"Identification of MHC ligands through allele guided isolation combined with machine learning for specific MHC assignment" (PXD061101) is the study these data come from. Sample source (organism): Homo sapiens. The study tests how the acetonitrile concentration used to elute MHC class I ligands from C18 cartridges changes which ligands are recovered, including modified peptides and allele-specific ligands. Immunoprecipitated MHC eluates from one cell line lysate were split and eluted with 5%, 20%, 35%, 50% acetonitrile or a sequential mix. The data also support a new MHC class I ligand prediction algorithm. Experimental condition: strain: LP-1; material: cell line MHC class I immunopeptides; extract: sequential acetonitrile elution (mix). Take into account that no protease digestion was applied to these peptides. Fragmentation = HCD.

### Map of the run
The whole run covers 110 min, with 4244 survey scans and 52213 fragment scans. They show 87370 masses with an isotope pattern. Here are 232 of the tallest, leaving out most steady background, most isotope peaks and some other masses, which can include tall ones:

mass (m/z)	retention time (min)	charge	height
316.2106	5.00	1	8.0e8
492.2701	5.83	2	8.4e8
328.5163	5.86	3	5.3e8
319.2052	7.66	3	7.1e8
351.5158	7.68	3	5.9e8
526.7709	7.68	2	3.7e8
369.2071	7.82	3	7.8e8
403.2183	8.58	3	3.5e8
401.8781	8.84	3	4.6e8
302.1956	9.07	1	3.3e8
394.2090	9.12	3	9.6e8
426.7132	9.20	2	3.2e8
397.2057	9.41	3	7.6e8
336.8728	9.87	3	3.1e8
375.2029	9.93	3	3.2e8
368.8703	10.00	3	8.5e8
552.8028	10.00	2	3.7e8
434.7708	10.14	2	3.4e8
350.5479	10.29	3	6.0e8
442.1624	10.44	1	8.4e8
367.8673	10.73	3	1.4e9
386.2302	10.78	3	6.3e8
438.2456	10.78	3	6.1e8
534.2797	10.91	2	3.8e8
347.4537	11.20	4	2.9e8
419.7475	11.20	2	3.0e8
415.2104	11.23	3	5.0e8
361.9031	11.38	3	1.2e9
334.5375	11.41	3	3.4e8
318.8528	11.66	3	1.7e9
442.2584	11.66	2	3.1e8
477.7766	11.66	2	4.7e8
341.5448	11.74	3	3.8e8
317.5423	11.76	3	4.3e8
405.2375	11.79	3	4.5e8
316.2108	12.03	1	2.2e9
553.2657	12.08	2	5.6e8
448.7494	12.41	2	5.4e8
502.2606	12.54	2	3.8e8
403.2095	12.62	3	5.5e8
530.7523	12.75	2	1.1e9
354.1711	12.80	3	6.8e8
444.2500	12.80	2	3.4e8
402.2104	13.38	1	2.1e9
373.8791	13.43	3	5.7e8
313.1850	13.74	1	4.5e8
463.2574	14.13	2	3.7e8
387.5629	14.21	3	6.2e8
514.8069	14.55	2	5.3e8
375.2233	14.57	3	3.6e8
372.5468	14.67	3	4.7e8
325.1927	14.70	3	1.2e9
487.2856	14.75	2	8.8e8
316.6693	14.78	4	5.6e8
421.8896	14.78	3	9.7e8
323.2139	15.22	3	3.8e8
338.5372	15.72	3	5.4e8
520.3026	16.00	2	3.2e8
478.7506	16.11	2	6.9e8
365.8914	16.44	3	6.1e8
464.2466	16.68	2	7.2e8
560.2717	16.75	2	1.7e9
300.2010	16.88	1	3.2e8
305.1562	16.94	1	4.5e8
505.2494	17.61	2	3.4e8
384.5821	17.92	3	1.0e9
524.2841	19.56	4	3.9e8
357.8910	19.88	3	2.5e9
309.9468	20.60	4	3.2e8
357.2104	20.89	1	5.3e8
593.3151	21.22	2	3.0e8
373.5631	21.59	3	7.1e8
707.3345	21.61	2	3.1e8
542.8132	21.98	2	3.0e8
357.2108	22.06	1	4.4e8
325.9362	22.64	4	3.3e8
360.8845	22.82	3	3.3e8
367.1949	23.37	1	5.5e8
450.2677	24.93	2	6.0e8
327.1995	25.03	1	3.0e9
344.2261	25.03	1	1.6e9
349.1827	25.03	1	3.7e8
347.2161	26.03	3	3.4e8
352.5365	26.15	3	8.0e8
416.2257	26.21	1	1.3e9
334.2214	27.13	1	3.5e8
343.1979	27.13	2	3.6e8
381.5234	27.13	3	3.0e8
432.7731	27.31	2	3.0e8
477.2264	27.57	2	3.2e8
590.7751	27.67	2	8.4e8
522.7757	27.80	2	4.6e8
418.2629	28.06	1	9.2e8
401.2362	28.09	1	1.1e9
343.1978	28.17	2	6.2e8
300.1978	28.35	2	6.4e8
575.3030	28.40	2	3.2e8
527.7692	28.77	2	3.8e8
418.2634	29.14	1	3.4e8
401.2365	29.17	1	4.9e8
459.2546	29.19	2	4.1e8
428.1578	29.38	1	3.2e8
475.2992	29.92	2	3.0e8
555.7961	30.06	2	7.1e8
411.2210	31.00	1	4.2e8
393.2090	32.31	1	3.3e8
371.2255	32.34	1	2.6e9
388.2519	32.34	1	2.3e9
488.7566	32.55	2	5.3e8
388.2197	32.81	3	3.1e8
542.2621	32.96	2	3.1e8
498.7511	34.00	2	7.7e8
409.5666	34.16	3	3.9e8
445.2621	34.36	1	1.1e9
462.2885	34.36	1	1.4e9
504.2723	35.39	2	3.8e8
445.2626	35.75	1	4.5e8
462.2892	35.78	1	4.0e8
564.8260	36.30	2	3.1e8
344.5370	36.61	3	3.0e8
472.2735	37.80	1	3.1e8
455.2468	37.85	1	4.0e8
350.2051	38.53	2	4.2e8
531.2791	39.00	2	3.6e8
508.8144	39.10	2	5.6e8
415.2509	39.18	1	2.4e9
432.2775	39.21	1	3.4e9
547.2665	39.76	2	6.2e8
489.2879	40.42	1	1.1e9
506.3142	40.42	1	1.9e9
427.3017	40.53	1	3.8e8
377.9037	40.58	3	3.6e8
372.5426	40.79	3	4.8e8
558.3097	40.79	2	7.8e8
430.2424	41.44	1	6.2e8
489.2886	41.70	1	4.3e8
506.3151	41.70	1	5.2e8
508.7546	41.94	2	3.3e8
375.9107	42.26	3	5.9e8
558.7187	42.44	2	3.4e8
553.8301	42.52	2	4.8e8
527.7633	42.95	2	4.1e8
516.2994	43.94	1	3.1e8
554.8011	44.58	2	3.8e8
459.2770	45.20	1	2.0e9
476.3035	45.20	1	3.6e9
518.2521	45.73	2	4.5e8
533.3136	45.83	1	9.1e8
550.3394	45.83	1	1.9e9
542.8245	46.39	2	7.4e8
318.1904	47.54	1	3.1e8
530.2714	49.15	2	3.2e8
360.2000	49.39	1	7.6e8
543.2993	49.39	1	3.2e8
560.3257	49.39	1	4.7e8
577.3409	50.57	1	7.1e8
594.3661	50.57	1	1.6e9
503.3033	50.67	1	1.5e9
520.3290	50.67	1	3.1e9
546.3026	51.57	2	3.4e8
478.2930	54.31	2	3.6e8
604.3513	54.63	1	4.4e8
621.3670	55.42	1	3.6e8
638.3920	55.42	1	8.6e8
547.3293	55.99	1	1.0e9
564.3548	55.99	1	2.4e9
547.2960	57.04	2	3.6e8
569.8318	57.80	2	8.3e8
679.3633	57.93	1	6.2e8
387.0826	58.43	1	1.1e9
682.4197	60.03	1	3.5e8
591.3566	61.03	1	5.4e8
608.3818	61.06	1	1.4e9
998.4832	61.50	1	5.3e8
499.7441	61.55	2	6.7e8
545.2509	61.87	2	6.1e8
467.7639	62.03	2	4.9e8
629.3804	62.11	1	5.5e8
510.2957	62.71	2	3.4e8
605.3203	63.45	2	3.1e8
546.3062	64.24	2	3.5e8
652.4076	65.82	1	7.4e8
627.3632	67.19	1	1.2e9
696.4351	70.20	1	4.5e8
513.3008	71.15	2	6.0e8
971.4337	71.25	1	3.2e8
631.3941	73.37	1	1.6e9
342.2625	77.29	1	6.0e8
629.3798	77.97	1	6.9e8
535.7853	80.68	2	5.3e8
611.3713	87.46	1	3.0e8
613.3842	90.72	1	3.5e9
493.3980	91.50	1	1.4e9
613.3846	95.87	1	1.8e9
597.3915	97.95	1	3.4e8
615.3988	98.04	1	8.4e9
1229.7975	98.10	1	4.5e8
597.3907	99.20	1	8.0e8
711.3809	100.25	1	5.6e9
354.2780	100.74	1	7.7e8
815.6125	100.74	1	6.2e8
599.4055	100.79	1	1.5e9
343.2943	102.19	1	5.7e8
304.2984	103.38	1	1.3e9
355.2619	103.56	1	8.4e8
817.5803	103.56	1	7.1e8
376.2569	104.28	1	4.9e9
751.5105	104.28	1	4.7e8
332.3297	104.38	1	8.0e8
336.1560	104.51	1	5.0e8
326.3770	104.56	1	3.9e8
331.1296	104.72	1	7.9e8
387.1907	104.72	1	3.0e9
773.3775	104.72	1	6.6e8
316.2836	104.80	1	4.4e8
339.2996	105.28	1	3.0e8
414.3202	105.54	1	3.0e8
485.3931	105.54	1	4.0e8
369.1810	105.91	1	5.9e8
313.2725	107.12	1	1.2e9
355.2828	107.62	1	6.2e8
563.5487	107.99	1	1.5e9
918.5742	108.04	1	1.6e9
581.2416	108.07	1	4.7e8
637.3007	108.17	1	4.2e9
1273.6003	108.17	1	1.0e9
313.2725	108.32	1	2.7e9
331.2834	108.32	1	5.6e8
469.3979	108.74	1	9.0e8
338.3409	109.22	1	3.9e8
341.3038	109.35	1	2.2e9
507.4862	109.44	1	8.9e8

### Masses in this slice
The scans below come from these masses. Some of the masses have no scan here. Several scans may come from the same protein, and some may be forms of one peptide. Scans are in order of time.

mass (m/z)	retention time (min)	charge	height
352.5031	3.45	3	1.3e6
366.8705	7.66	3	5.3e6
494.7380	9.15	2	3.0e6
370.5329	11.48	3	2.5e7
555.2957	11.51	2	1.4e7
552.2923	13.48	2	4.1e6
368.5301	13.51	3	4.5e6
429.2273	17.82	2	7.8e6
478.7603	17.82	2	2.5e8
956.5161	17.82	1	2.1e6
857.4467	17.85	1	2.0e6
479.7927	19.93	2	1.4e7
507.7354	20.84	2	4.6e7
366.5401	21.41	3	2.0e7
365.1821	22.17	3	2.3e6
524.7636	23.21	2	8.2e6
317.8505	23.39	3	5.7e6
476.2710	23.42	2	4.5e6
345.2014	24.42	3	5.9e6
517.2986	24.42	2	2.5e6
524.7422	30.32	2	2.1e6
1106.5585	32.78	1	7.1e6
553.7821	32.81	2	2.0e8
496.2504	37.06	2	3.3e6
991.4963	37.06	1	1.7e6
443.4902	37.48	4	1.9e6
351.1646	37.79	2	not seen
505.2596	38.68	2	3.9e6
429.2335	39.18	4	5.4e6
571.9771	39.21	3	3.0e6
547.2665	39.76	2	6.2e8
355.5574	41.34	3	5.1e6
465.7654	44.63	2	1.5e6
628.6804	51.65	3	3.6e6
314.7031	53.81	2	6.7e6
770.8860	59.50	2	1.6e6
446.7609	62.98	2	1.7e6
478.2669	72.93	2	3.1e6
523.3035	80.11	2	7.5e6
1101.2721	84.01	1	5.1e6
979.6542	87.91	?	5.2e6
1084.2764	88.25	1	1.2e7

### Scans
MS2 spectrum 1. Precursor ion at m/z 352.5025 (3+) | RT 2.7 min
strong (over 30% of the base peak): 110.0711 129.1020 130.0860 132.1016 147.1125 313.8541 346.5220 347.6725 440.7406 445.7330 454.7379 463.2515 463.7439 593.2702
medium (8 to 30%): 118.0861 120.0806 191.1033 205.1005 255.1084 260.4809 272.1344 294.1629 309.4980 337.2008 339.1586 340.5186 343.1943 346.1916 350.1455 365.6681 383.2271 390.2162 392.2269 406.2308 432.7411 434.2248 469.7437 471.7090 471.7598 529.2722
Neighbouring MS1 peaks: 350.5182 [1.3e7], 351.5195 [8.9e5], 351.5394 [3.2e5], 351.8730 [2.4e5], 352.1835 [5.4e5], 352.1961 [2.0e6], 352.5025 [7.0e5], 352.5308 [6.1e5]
Assignment: LPDHPSRSM(+15.99), 90%
Annotation: 110.0711 Imm-H, 205.1005 y3²⁺, 365.6681 y6²⁺, 445.7330 b8²⁺, 471.7090 y8²⁺, 529.2722 y5-CH4SO, 593.2702 y5

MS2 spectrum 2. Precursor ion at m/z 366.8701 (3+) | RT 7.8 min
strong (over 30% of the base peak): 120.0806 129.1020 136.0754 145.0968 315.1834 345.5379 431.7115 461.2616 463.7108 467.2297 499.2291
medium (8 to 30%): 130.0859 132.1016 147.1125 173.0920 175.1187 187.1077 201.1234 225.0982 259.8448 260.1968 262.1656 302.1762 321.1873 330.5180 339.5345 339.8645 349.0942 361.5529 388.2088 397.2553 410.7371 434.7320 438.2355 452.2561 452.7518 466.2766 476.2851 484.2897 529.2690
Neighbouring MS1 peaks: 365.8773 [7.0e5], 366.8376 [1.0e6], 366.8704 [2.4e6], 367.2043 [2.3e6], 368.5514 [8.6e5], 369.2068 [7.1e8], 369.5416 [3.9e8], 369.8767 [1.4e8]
Assignment: M(+15.99)PEKLSHKL, 90%
Annotation: 132.1016 y1, 260.1968 y2, 345.5379 precursor-CH4SO³⁺, 397.2553 y3, 438.2355 b4-CH4SO, 466.2766 y4-H2O, 476.2851 y8²⁺, 484.2897 y4

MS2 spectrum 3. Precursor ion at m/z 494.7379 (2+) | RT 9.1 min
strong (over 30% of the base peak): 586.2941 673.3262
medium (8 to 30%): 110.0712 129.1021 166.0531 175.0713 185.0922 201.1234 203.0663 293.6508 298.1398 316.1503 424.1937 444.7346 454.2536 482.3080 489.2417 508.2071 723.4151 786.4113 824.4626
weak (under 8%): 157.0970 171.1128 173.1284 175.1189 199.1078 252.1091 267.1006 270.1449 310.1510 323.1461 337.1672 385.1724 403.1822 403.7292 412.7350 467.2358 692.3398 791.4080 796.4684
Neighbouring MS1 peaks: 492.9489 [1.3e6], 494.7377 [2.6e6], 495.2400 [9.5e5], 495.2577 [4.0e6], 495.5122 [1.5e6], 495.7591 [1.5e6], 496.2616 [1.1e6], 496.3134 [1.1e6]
Assignment: DSLSPGQER, 99%
Annotation: 157.0970 int(SP-CO), 173.1284 int(SL-CO), 175.0713 a2, 175.1189 y1, 185.0922 int(SP), 201.1234 int(SL), 203.0663 b2, 293.6508 y5²⁺, 298.1398 b3-H2O, 316.1503 b3, 337.1672 y6²⁺, 385.1724 b4-H2O, 403.1822 b4, 489.2417 y4, 586.2941 y5, 673.3262 y6, 786.4113 y7

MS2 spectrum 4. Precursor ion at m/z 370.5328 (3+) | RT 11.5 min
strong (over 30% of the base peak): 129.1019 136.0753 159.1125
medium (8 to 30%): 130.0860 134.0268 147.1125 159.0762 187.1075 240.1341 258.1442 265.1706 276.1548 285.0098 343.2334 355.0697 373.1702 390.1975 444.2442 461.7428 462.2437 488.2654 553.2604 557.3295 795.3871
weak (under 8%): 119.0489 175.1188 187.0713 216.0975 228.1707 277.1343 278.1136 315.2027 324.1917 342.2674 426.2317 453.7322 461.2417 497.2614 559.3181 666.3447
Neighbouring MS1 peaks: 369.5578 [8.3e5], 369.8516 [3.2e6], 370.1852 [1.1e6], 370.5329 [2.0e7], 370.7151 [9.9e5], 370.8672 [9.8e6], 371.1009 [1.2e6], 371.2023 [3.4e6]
Assignment: SVKEIYNEK, 99%
Annotation: 129.1019 y1-H2O, 130.0860 y1-NH3, 136.0753 Imm-Y, 147.1125 y1, 159.1125 a2, 187.1075 b2, 228.1707 int(VK), 258.1442 y2-H2O, 276.1548 y2, 277.1343 y4²⁺, 278.1136 int(YN), 315.2027 b3, 373.1702 y3-NH3, 390.1975 y3, 426.2317 b4-H2O, 444.2442 b4, 453.7322 y7-NH3²⁺, 462.2437 y7²⁺, 553.2604 y4, 557.3295 b5, 666.3447 y5, 795.3871 y6

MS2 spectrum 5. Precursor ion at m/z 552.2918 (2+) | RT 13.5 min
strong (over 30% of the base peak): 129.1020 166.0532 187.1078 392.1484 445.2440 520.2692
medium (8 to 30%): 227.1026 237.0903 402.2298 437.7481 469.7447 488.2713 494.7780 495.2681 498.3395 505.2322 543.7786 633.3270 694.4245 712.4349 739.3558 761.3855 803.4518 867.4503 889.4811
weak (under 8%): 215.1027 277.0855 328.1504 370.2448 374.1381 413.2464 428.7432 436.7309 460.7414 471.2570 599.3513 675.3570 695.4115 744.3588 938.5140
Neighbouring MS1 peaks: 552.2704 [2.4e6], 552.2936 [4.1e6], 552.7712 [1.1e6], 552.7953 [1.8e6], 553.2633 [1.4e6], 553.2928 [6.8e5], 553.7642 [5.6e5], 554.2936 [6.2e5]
Assignment: DVKQKIPEM(+15.99), 99%
Annotation: 166.0532 y1, 187.1078 a2, 215.1027 b2, 227.1026 int(PE), 277.0855 y2-H2O, 328.1504 y3-CH4SO, 370.2448 int(QKI), 374.1381 y3-H2O, 392.1484 y3, 413.2464 y7-CH4SO²⁺, 436.7309 y7-NH3²⁺, 445.2440 y7²⁺, 471.2570 b4, 494.7780 y8²⁺, 498.3395 int(KQKI), 505.2322 y4, 543.7786 precursor-NH3²⁺, 599.3513 b5, 633.3270 y5, 694.4245 b6-H2O, 695.4115 b6-NH3, 712.4349 b6, 744.3588 y6-NH3, 761.3855 y6, 889.4811 y7

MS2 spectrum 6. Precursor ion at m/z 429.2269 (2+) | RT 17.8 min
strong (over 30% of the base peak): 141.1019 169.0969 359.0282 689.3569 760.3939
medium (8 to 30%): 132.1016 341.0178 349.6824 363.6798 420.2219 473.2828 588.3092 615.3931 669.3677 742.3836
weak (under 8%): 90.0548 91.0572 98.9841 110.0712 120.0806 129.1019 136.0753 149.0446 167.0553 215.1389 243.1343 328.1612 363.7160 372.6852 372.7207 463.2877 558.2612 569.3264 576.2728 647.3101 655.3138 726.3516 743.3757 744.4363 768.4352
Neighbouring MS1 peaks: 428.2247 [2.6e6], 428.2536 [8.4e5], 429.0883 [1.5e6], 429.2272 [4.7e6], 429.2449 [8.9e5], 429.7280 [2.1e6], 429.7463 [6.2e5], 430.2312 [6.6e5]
Assignment: PATDRNAL, 99%
Annotation: 132.1016 y1, 141.1019 a2, 169.0969 b2, 328.1612 b6²⁺, 363.6798 b7²⁺, 420.2219 precursor-H2O²⁺, 473.2828 y4, 588.3092 y5, 655.3138 b6, 689.3569 y6, 726.3516 b7, 742.3836 y7-H2O, 760.3939 y7

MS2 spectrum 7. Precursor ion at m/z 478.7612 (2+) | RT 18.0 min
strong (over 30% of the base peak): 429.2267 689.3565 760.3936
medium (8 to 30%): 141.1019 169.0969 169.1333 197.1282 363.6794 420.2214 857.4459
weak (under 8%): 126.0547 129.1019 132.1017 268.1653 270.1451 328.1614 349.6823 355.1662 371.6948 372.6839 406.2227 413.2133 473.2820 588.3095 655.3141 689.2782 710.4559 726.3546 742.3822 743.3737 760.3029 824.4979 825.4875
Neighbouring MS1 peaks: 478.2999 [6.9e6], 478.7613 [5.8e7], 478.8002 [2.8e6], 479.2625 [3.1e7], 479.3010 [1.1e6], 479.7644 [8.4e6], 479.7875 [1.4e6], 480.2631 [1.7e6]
Compared with scan 6, this peptide measures about 99.07 Da heavier. Shared peaks include scan 6's y1, y4, y5, y6 and y7. Shifted by that mass, divided by the ion's charge: that scan's b2 to 268.1653 (b3 here), b7²⁺ to 413.2133 (b8²⁺ here).
Assignment: VPATDRNAL, 99%
Annotation: 132.1017 y1, 141.1019 int(PA-CO), 169.0969 int(PA), 169.1333 a2, 197.1282 b2, 268.1653 b3, 270.1451 int(PAT), 371.6948 y7-H2O²⁺, 413.2133 b8²⁺, 420.2214 y8-H2O²⁺, 429.2267 y8²⁺, 473.2820 y4, 588.3095 y5, 655.3141 int(PATDRN), 689.3565 y6, 742.3822 y7-H2O, 743.3737 y7-NH3, 760.3936 y7, 857.4459 y8

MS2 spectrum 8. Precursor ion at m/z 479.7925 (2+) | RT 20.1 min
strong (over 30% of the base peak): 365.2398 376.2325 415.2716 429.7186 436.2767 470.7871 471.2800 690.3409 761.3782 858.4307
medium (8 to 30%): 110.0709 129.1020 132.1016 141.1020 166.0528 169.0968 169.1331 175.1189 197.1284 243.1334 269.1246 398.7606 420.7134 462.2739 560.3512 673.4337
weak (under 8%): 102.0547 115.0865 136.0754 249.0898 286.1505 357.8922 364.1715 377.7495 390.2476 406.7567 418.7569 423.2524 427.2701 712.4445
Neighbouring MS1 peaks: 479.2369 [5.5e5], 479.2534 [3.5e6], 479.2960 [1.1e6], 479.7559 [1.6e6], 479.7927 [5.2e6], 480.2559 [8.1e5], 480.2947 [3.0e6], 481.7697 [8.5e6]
Assignment: unidentified

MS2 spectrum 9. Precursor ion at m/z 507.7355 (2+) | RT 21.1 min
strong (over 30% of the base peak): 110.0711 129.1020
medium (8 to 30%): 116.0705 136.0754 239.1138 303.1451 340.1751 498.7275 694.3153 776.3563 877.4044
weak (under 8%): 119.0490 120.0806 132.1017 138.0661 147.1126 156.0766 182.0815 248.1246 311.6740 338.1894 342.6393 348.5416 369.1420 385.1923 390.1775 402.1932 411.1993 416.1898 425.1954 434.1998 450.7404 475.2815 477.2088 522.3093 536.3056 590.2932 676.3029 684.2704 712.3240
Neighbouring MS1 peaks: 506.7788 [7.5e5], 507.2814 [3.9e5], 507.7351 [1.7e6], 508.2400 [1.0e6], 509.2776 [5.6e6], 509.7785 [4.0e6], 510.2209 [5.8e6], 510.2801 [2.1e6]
Assignment: HTADISSHF, 99%
Annotation: 110.0711 Imm-H, 120.0806 Imm-F, 239.1138 b2, 303.1451 y2, 390.1775 y3, 416.1898 b8-H2O²⁺, 425.1954 b8²⁺, 477.2088 y4, 498.7275 precursor-H2O²⁺, 590.2932 y5, 694.3153 b7-H2O, 712.3240 b7, 776.3563 y7, 877.4044 y8

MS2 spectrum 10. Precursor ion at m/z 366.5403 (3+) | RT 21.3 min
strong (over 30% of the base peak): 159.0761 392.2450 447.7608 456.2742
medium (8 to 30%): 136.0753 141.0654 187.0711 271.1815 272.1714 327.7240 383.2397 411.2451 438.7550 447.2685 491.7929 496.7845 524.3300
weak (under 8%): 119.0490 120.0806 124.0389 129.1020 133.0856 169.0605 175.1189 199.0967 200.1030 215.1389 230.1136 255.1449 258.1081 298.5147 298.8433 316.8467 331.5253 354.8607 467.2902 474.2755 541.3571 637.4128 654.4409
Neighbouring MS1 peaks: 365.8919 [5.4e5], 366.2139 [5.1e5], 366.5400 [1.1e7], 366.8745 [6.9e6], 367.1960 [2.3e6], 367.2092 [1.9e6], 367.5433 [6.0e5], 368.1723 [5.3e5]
Assignment: DAQEIIRPR, 99%
Annotation: 159.0761 a2, 169.0605 b2-H2O, 175.1189 y1, 187.0711 b2, 200.1030 int(AQ), 230.1136 int(QE-CO), 255.1449 y2-NH3, 258.1081 int(QE), 271.1815 y4²⁺, 272.1714 y2, 327.7240 y5²⁺, 383.2397 y6-H2O²⁺, 392.2450 y6²⁺, 411.2451 y3-NH3, 447.2685 y7-H2O²⁺, 447.7608 y7-NH3²⁺, 456.2742 y7²⁺, 491.7929 y8²⁺, 524.3300 y4-NH3, 541.3571 y4, 637.4128 y5-NH3, 654.4409 y5

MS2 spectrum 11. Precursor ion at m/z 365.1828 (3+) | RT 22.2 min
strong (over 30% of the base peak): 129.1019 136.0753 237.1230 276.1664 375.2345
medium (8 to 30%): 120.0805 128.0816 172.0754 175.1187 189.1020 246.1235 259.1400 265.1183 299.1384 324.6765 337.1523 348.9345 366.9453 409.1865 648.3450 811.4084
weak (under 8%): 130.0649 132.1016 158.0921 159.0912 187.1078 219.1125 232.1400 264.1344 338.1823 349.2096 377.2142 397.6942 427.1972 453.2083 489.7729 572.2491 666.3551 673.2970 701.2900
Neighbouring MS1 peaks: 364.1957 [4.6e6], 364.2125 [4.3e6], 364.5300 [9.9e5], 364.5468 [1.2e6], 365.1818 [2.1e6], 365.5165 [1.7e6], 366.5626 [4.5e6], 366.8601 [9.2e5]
Assignment: TYYGSFVTR, 99%
Annotation: 120.0805 Imm-F, 136.0753 Imm-Y, 158.0921 y1-NH3, 175.1187 y1, 237.1230 a2, 259.1400 y2-NH3, 265.1183 b2, 276.1664 y2, 324.6765 y6-H2O²⁺, 375.2345 y3, 648.3450 y6-H2O, 666.3551 y6, 701.2900 b6-H2O, 811.4084 y7-H2O

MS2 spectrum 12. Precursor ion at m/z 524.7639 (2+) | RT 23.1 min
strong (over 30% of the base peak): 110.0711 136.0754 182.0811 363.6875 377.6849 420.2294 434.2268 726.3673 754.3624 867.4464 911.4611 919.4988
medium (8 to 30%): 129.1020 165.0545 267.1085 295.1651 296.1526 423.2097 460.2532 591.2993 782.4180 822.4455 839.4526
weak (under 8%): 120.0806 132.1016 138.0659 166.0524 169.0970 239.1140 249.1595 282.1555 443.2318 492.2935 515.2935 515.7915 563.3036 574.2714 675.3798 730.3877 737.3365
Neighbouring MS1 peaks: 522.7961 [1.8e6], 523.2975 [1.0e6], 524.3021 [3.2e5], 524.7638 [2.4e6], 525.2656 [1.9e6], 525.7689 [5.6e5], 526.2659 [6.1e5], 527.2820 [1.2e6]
Assignment: HERPAYLY, 99%
Annotation: 110.0711 Imm-H, 136.0754 Imm-Y, 169.0970 int(PA), 182.0811 y1, 239.1140 a2, 267.1085 b2, 295.1651 y2, 296.1526 b5²⁺, 377.6849 b6²⁺, 423.2097 b3, 434.2268 b7²⁺, 563.3036 a5, 574.2714 b5-NH3, 591.2993 b5, 726.3673 a6, 737.3365 b6-NH3, 754.3624 b6, 782.4180 y6, 839.4526 a7, 867.4464 b7, 911.4611 y7

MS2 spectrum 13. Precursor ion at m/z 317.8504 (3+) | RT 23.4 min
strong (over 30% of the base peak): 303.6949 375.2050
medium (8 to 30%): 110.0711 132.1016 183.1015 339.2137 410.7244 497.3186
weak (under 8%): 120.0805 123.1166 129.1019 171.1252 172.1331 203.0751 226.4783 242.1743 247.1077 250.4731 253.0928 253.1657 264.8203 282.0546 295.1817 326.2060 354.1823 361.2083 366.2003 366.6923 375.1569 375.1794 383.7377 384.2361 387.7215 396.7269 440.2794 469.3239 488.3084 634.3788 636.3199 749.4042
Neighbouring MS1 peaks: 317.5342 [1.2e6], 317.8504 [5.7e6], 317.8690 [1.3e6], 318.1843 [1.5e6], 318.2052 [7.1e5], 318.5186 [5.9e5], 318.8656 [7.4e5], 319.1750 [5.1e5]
Assignment: IRNLHDAL, 99%
Annotation: 110.0711 Imm-H, 132.1016 y1, 253.0928 int(HD), 253.1657 b2-NH3, 366.2003 b6-H2O²⁺, 366.6923 b6-NH3²⁺, 375.2050 b6²⁺, 384.2361 b3, 410.7244 b7²⁺, 469.3239 a4, 497.3186 b4, 634.3788 b5, 749.4042 b6

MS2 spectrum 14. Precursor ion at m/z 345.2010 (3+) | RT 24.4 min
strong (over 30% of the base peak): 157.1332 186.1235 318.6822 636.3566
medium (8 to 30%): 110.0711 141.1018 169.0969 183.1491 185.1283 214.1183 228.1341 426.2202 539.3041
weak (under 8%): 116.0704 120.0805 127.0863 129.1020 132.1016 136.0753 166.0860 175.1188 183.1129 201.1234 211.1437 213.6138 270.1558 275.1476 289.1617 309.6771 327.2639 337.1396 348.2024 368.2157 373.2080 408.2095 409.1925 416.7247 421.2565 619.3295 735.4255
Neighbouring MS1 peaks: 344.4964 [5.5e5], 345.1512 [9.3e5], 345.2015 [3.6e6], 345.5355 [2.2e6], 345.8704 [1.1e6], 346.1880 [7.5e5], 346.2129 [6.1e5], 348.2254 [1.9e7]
Assignment: ALNVPLHNR, 99%
Annotation: 110.0711 Imm-H, 157.1332 a2, 175.1188 y1, 183.1491 int(PL-CO), 185.1283 b2, 186.1235 int(NV-CO), 211.1437 int(PL), 213.6138 y3²⁺, 214.1183 int(NV), 228.1341 int(LN), 270.1558 y4²⁺, 289.1617 y2, 318.6822 y5²⁺, 348.2024 int(PLH), 368.2157 y6²⁺, 408.2095 y3-H2O, 409.1925 y3-NH3, 416.7247 y7-NH3²⁺, 426.2202 y3, 539.3041 y4, 619.3295 y5-NH3, 636.3566 y5, 735.4255 y6

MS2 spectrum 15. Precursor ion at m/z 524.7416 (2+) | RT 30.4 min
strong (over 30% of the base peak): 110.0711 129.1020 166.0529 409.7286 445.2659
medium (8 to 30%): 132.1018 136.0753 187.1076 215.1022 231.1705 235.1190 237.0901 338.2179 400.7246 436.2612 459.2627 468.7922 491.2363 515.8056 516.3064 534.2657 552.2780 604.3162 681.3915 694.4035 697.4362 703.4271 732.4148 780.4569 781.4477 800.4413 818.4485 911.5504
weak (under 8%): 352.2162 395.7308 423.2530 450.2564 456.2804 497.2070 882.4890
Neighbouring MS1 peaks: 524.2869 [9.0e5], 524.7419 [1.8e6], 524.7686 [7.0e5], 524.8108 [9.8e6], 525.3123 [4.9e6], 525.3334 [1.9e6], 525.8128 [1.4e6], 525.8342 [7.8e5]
Assignment: HEVSVPYAM(+15.99), 90%
Annotation: 110.0711 Imm-H, 136.0753 Imm-Y, 166.0529 y1, 237.0901 y2, 497.2070 y4, 534.2657 b5-H2O, 552.2780 b5
Apparently also in the isolation window: HPIKQVDVL/2 at m/z 524.81, with 132.1018 y1, 231.1705 y2, 235.1190 b2, 445.2659 y4, 703.4271 b6, 818.4485 b7, 911.5504 y8

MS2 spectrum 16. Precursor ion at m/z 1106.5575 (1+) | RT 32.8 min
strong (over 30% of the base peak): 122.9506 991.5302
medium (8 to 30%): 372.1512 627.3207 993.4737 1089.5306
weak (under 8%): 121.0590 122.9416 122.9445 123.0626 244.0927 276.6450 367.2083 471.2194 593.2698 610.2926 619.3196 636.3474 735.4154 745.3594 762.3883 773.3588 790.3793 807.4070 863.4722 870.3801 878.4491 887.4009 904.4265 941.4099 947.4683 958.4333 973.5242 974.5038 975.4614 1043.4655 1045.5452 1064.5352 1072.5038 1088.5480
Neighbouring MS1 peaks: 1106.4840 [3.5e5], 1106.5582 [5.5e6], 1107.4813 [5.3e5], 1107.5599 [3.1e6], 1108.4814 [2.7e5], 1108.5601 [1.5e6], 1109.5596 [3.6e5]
Assignment: DQQVRYNAL, 99%
Annotation: 244.0927 b2, 372.1512 b3, 471.2194 b4, 610.2926 b5-NH3, 619.3196 y5-NH3, 627.3207 b5, 636.3474 y5, 735.4154 y6, 762.3883 a6, 773.3588 b6-NH3, 790.3793 b6, 863.4722 y7, 887.4009 b7-NH3, 904.4265 b7, 947.4683 a8, 958.4333 b8-NH3, 974.5038 y8-NH3, 975.4614 b8, 991.5302 y8, 1088.5480 precursor-H2O, 1089.5306 precursor-NH3

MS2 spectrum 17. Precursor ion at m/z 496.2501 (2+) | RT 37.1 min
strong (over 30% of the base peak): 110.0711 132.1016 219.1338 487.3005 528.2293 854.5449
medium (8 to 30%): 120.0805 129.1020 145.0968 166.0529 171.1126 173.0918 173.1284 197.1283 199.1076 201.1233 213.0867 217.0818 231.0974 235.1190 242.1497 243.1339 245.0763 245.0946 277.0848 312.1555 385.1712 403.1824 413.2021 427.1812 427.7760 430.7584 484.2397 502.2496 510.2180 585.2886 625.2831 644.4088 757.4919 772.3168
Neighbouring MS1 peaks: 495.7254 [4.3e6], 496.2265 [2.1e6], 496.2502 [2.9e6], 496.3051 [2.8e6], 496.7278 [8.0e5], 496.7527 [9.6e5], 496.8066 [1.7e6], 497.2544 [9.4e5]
Assignment: TATEVTEQL, 99%
Annotation: 132.1016 y1, 145.0968 a2, 173.0918 b2, 242.1497 y2-H2O, 243.1339 y2-NH3, 385.1712 b4-H2O, 403.1824 b4, 484.2397 b5-H2O, 502.2496 b5, 585.2886 b6-H2O

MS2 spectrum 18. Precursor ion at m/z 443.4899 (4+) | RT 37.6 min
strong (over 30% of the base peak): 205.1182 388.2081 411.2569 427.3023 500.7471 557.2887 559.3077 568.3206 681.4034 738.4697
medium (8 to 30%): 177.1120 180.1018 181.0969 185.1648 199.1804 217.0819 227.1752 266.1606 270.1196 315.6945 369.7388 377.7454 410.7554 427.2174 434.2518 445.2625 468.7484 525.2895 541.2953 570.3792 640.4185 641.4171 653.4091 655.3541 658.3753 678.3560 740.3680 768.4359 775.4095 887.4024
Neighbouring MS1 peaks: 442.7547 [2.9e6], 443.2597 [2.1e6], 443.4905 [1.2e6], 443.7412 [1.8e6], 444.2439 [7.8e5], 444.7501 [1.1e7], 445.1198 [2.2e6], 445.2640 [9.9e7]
Assignment: TDKTLVLLM(+15.99)GKEGVHGG, 90%
Annotation: 217.0819 b2, 270.1196 y3, 468.7484 y10-CH4SO²⁺, 500.7471 y10²⁺, 525.2895 y11-CH4SO²⁺, 541.2953 b5-H2O, 557.2887 y11²⁺, 559.3077 b5, 658.3753 b6, 740.3680 y8, 887.4024 y9

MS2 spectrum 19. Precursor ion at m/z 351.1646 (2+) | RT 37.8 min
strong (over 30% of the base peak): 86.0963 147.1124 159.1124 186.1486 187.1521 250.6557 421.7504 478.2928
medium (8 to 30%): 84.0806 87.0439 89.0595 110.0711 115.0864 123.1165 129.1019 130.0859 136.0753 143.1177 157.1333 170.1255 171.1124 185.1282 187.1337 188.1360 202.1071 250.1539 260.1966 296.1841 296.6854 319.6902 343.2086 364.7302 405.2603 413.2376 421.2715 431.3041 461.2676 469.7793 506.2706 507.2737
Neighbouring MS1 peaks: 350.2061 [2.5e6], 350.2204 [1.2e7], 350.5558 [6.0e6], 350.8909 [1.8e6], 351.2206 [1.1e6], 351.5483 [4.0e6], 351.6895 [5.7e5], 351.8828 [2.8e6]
Assignment: unidentified

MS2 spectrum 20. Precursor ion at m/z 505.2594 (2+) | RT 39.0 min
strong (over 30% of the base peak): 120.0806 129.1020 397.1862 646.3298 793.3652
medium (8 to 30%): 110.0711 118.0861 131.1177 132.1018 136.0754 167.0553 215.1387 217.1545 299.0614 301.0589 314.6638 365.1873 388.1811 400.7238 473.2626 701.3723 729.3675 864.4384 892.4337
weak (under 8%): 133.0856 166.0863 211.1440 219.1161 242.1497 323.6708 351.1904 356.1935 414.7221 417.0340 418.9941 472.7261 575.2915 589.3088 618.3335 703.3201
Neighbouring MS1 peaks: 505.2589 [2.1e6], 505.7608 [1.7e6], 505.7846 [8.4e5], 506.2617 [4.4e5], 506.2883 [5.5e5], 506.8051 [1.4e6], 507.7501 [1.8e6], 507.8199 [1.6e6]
Assignment: SRFPSAM(+15.99)VV, 98%
Annotation: 118.0861 y1, 120.0806 Imm-F, 217.1545 y2, 314.6638 b6-H2O²⁺, 323.6708 b6²⁺, 388.1811 b7-H2O²⁺, 397.1862 b7²⁺, 473.2626 precursor-CH4SO²⁺, 575.2915 b5, 618.3335 a6, 646.3298 b6, 729.3675 b7-CH4SO, 793.3652 b7, 864.4384 a8, 892.4337 b8

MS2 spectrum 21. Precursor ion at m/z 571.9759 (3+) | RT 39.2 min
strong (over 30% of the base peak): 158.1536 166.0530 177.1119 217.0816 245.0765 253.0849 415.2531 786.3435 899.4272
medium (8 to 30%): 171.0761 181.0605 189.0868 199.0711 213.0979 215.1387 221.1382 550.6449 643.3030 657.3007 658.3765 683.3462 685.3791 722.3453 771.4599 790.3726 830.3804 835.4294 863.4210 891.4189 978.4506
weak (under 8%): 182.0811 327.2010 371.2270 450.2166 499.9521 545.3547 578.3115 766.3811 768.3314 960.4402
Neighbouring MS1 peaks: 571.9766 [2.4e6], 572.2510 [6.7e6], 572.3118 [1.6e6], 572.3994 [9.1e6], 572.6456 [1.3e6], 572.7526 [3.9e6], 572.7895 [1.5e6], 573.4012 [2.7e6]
Compared with scan 18, the neutral mass is about 57.02 Da lighter. The peaks in common include that scan's b2 and b6. Shifted by that mass: scan 18's y3 to 213.0979 (y2 here), y8 to 683.3462 (y7 here), y9 to 830.3804 (y8 here).
Assignment: TDKTLVLLM(+15.99)GKEGVHG, 99%
Annotation: 189.0868 a2, 199.0711 b2-H2O, 213.0979 y2, 217.0816 b2, 499.9521 y14³⁺, 550.6449 precursor-CH4SO³⁺, 578.3115 y11²⁺, 658.3765 b6, 683.3462 y7, 685.3791 y13²⁺, 766.3811 y8-CH4SO, 771.4599 b7, 830.3804 y8
Apparently also in the isolation window: DELERFTSM(+15.99)/2 at m/z 572.25, with 166.0530 y1, 245.0765 b2, 253.0849 y2, 643.3030 b5, 657.3007 y5, 786.3435 y6, 790.3726 b6, 891.4189 b7, 899.4272 y7, 978.4506 b8

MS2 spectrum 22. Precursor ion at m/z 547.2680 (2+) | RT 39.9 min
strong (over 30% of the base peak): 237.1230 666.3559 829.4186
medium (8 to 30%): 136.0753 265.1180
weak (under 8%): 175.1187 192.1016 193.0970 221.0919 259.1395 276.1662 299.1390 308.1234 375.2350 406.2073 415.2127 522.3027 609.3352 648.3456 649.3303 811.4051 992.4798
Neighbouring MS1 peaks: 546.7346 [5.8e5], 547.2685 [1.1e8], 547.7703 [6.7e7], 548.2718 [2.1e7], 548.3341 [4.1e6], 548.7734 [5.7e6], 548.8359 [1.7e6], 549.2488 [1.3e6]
Same neutral mass as scan 11, at another charge, but 18 min later. Shared peaks include scan 11's b2, y1, y2, y3 and y6.
Assignment: TYYGSFVTR, 99%
Annotation: 136.0753 Imm-Y, 175.1187 y1, 193.0970 int(YG-CO), 221.0919 int(YG), 237.1230 a2, 259.1395 y2-NH3, 265.1180 b2, 276.1662 y2, 308.1234 int(YGS), 375.2350 y3, 406.2073 y7-H2O²⁺, 415.2127 y7²⁺, 522.3027 y4, 609.3352 y5, 648.3456 y6-H2O, 649.3303 y6-NH3, 666.3559 y6, 811.4051 y7-H2O, 829.4186 y7, 992.4798 y8

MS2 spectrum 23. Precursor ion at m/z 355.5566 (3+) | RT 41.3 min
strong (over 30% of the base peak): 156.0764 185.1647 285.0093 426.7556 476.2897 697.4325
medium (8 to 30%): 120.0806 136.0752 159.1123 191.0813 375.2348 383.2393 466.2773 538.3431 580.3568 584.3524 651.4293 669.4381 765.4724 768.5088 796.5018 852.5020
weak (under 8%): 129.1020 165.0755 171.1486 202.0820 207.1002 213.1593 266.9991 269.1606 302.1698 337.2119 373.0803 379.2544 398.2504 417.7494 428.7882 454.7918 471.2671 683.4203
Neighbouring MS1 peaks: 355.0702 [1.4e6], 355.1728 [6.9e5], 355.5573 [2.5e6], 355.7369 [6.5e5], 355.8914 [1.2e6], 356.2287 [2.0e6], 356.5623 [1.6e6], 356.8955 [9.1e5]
Assignment: IVSNIRLLH, 99%
Annotation: 156.0764 y1, 185.1647 a2, 202.0820 int(SN), 213.1593 b2, 269.1606 y2, 383.2393 y6²⁺, 417.7494 y7-H2O²⁺, 426.7556 y7²⁺, 471.2671 int(SNIR), 476.2897 y8²⁺, 538.3431 y4, 651.4293 y5, 683.4203 b6, 765.4724 y6, 768.5088 a7, 796.5018 b7, 852.5020 y7

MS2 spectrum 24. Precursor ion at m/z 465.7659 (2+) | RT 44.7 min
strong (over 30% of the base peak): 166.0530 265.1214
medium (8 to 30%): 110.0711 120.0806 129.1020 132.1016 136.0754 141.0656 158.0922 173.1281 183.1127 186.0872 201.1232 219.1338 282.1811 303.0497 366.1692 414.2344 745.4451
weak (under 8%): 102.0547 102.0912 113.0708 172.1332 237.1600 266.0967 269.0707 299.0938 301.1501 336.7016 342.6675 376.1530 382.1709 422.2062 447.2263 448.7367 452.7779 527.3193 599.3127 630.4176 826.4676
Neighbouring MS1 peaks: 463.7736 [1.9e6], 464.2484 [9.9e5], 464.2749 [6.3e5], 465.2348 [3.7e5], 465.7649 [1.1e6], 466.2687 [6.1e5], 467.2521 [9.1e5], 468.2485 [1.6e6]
Assignment: NADGKIISL, 99%
Annotation: 132.1016 y1, 158.0922 a2, 186.0872 b2, 201.1232 y2-H2O, 219.1338 y2, 301.1501 int(DGK), 414.2344 int(DGKI), 599.3127 b6, 630.4176 y6, 745.4451 y7

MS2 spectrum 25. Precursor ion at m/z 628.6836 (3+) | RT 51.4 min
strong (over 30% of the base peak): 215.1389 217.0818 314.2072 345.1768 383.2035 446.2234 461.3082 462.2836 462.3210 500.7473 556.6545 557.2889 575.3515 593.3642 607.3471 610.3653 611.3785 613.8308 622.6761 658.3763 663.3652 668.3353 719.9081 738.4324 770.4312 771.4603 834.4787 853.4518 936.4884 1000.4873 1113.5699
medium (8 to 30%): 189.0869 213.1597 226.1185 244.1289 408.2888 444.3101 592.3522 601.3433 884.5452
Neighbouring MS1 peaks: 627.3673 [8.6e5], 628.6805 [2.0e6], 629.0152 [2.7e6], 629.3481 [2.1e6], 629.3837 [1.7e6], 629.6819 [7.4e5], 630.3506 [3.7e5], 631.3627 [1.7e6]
Compared with scan 18, the neutral mass is about 113.10 Da heavier. The peaks in common include scan 18's b2 and b6. Shifted by that mass, divided by the ion's charge: scan 18's y8 to 853.4518 (y9 here), y9 to 1000.4873 (y10 here), y10²⁺ to 557.2889 (y11²⁺ here), y11²⁺ to 613.8308 (y12²⁺ here).
Assignment: TDKTLVLLM(+15.99)GKEGVHGGL, 90%
Annotation: 189.0869 a2, 213.1597 int(LV), 215.1389 int(TL), 217.0818 b2, 244.1289 int(DK), 314.2072 int(TLV), 345.1768 b3, 383.2035 y4, 446.2234 b4, 500.7473 y10²⁺, 556.6545 y16³⁺, 557.2889 y11²⁺, 607.3471 precursor-CH4SO³⁺, 613.8308 y12²⁺, 622.6761 precursor-H2O³⁺, 658.3763 b6, 663.3652 y13²⁺, 668.3353 y7, 719.9081 y14²⁺, 738.4324 y15-CH4SO²⁺, 770.4312 y15²⁺, 771.4603 b7, 834.4787 y16²⁺, 853.4518 y9, 884.5452 b8, 936.4884 y10-CH4SO, 1000.4873 y10, 1113.5699 y11

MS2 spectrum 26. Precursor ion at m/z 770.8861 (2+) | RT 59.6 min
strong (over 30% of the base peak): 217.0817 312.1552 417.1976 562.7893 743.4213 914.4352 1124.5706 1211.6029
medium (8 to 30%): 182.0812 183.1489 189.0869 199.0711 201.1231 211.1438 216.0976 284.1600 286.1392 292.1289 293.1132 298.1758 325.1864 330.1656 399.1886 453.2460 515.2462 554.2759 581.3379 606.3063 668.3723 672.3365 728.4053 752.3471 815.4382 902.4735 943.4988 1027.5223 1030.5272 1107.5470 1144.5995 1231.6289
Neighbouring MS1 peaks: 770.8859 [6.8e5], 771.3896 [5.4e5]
Assignment: DTISPLNQKFSQY, 99%
Annotation: 182.0812 y1, 183.1489 int(PL-CO), 189.0869 a2, 199.0711 b2-H2O, 201.1231 int(IS), 211.1438 int(PL), 216.0976 int(SQ), 217.0817 b2, 292.1289 y2-H2O, 293.1132 y2-NH3, 298.1758 int(ISP), 312.1552 b3-H2O, 325.1864 int(PLN), 330.1656 b3, 399.1886 b4-H2O, 417.1976 b4, 453.2460 int(PLNQ), 554.2759 y9-NH3²⁺, 562.7893 y9²⁺, 581.3379 int(PLNQK), 606.3063 y10²⁺, 672.3365 y5, 728.4053 int(PLNQKF), 914.4352 y7, 1027.5223 y8, 1107.5470 y9-NH3, 1124.5706 y9, 1144.5995 b10, 1211.6029 y10, 1231.6289 b11

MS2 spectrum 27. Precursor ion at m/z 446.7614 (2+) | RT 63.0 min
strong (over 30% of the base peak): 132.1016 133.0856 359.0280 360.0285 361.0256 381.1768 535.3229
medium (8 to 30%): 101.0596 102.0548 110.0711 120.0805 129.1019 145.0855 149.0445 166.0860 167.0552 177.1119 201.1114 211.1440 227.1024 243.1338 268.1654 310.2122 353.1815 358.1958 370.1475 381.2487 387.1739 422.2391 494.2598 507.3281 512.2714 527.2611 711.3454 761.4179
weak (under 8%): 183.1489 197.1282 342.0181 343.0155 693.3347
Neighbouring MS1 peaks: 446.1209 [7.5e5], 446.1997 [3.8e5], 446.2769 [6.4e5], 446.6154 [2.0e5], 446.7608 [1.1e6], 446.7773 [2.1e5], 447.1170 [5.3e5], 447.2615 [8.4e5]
Assignment: LPVAPGPEL, 98%
Annotation: 102.0548 Imm-E, 132.1016 y1, 183.1489 a2, 211.1440 b2, 243.1338 y2-H2O, 268.1654 int(PVA), 310.2122 b3, 358.1958 y3, 381.1768 int(PGPE), 381.2487 b4, 422.2391 int(PVAPG), 494.2598 y5-H2O, 507.3281 a6, 512.2714 y5, 535.3229 b6, 761.4179 b8

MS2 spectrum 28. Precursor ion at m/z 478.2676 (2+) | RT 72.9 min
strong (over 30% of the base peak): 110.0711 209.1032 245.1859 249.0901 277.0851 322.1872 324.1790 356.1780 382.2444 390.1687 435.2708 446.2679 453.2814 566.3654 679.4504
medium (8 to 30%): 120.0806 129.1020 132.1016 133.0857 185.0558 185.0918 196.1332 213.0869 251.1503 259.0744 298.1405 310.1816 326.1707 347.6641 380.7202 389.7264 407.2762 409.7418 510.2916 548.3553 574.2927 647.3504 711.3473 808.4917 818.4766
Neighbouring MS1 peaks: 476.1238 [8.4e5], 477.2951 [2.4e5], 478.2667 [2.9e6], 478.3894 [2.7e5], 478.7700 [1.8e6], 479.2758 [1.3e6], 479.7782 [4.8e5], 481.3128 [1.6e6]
Assignment: M(+15.99)ELLAHLL, 99%
Annotation: 110.0711 Imm-H, 132.1016 y1, 209.1032 int(AH), 213.0869 b2-CH4SO, 245.1859 y2, 249.0901 a2, 251.1503 int(HL), 259.0744 b2-H2O, 277.0851 b2, 322.1872 int(LAH), 326.1707 b3-CH4SO, 356.1780 b6²⁺, 382.2444 y3, 390.1687 b3, 435.2708 y4-H2O, 446.2679 precursor-CH4SO²⁺, 453.2814 y4, 510.2916 b5-CH4SO, 566.3654 y5, 574.2927 b5, 647.3504 b6-CH4SO, 679.4504 y6, 711.3473 b6, 808.4917 y7

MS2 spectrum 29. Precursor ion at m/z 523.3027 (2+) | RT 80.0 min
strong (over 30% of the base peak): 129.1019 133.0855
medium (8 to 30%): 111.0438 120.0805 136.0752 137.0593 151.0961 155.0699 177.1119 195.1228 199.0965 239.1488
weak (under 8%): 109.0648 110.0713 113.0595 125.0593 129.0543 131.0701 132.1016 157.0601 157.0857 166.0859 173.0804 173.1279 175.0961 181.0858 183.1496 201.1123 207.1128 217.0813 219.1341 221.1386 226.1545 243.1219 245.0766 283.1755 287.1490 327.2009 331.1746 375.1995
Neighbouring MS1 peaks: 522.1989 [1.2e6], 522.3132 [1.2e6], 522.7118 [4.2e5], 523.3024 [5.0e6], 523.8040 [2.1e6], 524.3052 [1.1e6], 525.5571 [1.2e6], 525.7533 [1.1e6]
Assignment: unassigned

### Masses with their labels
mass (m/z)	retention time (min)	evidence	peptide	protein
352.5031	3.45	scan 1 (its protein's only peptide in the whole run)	LPDHPSRSM(+15.99)	HILPDA (rests on one peptide)
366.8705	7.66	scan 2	M(+15.99)PEKLSHKL	MRPS7
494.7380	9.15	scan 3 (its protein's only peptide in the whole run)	DSLSPGQER	PELP1 (rests on one peptide)
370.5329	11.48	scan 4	SVKEIYNEK	EIF3E
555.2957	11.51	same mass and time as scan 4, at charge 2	SVKEIYNEK	EIF3E
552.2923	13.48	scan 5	DVKQKIPEM(+15.99)	DNAH2
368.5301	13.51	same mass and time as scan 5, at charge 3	DVKQKIPEM(+15.99)	DNAH2
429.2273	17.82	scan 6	PATDRNAL	EIF3E
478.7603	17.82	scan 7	VPATDRNAL	EIF3E
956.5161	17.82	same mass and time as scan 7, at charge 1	VPATDRNAL	EIF3E
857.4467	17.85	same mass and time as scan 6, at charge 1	PATDRNAL	EIF3E
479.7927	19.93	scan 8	unknown	-
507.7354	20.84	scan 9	HTADISSHF	DUSP5
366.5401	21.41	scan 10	DAQEIIRPR	MIER1
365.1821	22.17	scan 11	TYYGSFVTR	EIF3H
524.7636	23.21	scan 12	HERPAYLY	GUSB
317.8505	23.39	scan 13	IRNLHDAL	ELP3
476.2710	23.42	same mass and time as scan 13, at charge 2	IRNLHDAL	ELP3
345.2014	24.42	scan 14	ALNVPLHNR	PPP1R21
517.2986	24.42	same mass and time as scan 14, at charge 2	ALNVPLHNR	PPP1R21
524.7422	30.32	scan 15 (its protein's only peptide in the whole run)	HEVSVPYAM(+15.99)	RBM7 (rests on one peptide)
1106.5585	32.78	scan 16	DQQVRYNAL	ATP6V1H
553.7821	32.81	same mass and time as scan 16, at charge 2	DQQVRYNAL	ATP6V1H
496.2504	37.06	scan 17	TATEVTEQL	DNAH2
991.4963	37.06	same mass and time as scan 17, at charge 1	TATEVTEQL	DNAH2
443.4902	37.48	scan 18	TDKTLVLLM(+15.99)GKEGVHGG	PFN1
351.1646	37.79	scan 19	unknown	-
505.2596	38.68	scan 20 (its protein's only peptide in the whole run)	SRFPSAM(+15.99)VV	HNF1B (rests on one peptide)
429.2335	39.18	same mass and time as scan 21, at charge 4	TDKTLVLLM(+15.99)GKEGVHG	PFN1
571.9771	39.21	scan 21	TDKTLVLLM(+15.99)GKEGVHG	PFN1
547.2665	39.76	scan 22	TYYGSFVTR	EIF3H
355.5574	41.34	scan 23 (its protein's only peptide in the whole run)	IVSNIRLLH	GPR89A (rests on one peptide)
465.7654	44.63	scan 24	NADGKIISL	EPRS1
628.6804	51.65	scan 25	TDKTLVLLM(+15.99)GKEGVHGGL	PFN1
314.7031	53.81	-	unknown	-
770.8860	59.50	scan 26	DTISPLNQKFSQY	PPP1R21
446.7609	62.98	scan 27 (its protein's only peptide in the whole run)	LPVAPGPEL	ABHD15 (rests on one peptide)
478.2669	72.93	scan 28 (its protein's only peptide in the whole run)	M(+15.99)ELLAHLL	GSTK1 (rests on one peptide)
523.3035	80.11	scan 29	unknown	-
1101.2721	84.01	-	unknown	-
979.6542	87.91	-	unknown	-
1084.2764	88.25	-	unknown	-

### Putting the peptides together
- Scans 4, 6 and 7: 3 peptides of Eukaryotic translation initiation factor 3 subunit E (EIF3E, P60228). These scans cover residues 27-35 and 158-166 of its 445 residues.
- Scans 5 and 17: 2 peptides of Dynein axonemal heavy chain 2 (DNAH2, Q9P225). These scans cover residues 3582-3590 and 4160-4168 of its 4427 residues.
- Scans 14 and 26: 2 peptides of Protein phosphatase 1 regulatory subunit 21 (PPP1R21, Q6ZMI0). These scans cover residues 238-246 and 291-303 of its 780 residues.
- Scans 18, 21 and 25: 3 peptides of Profilin-1 (PFN1, P07737). These scans cover residues 106-123 of its 140 residues.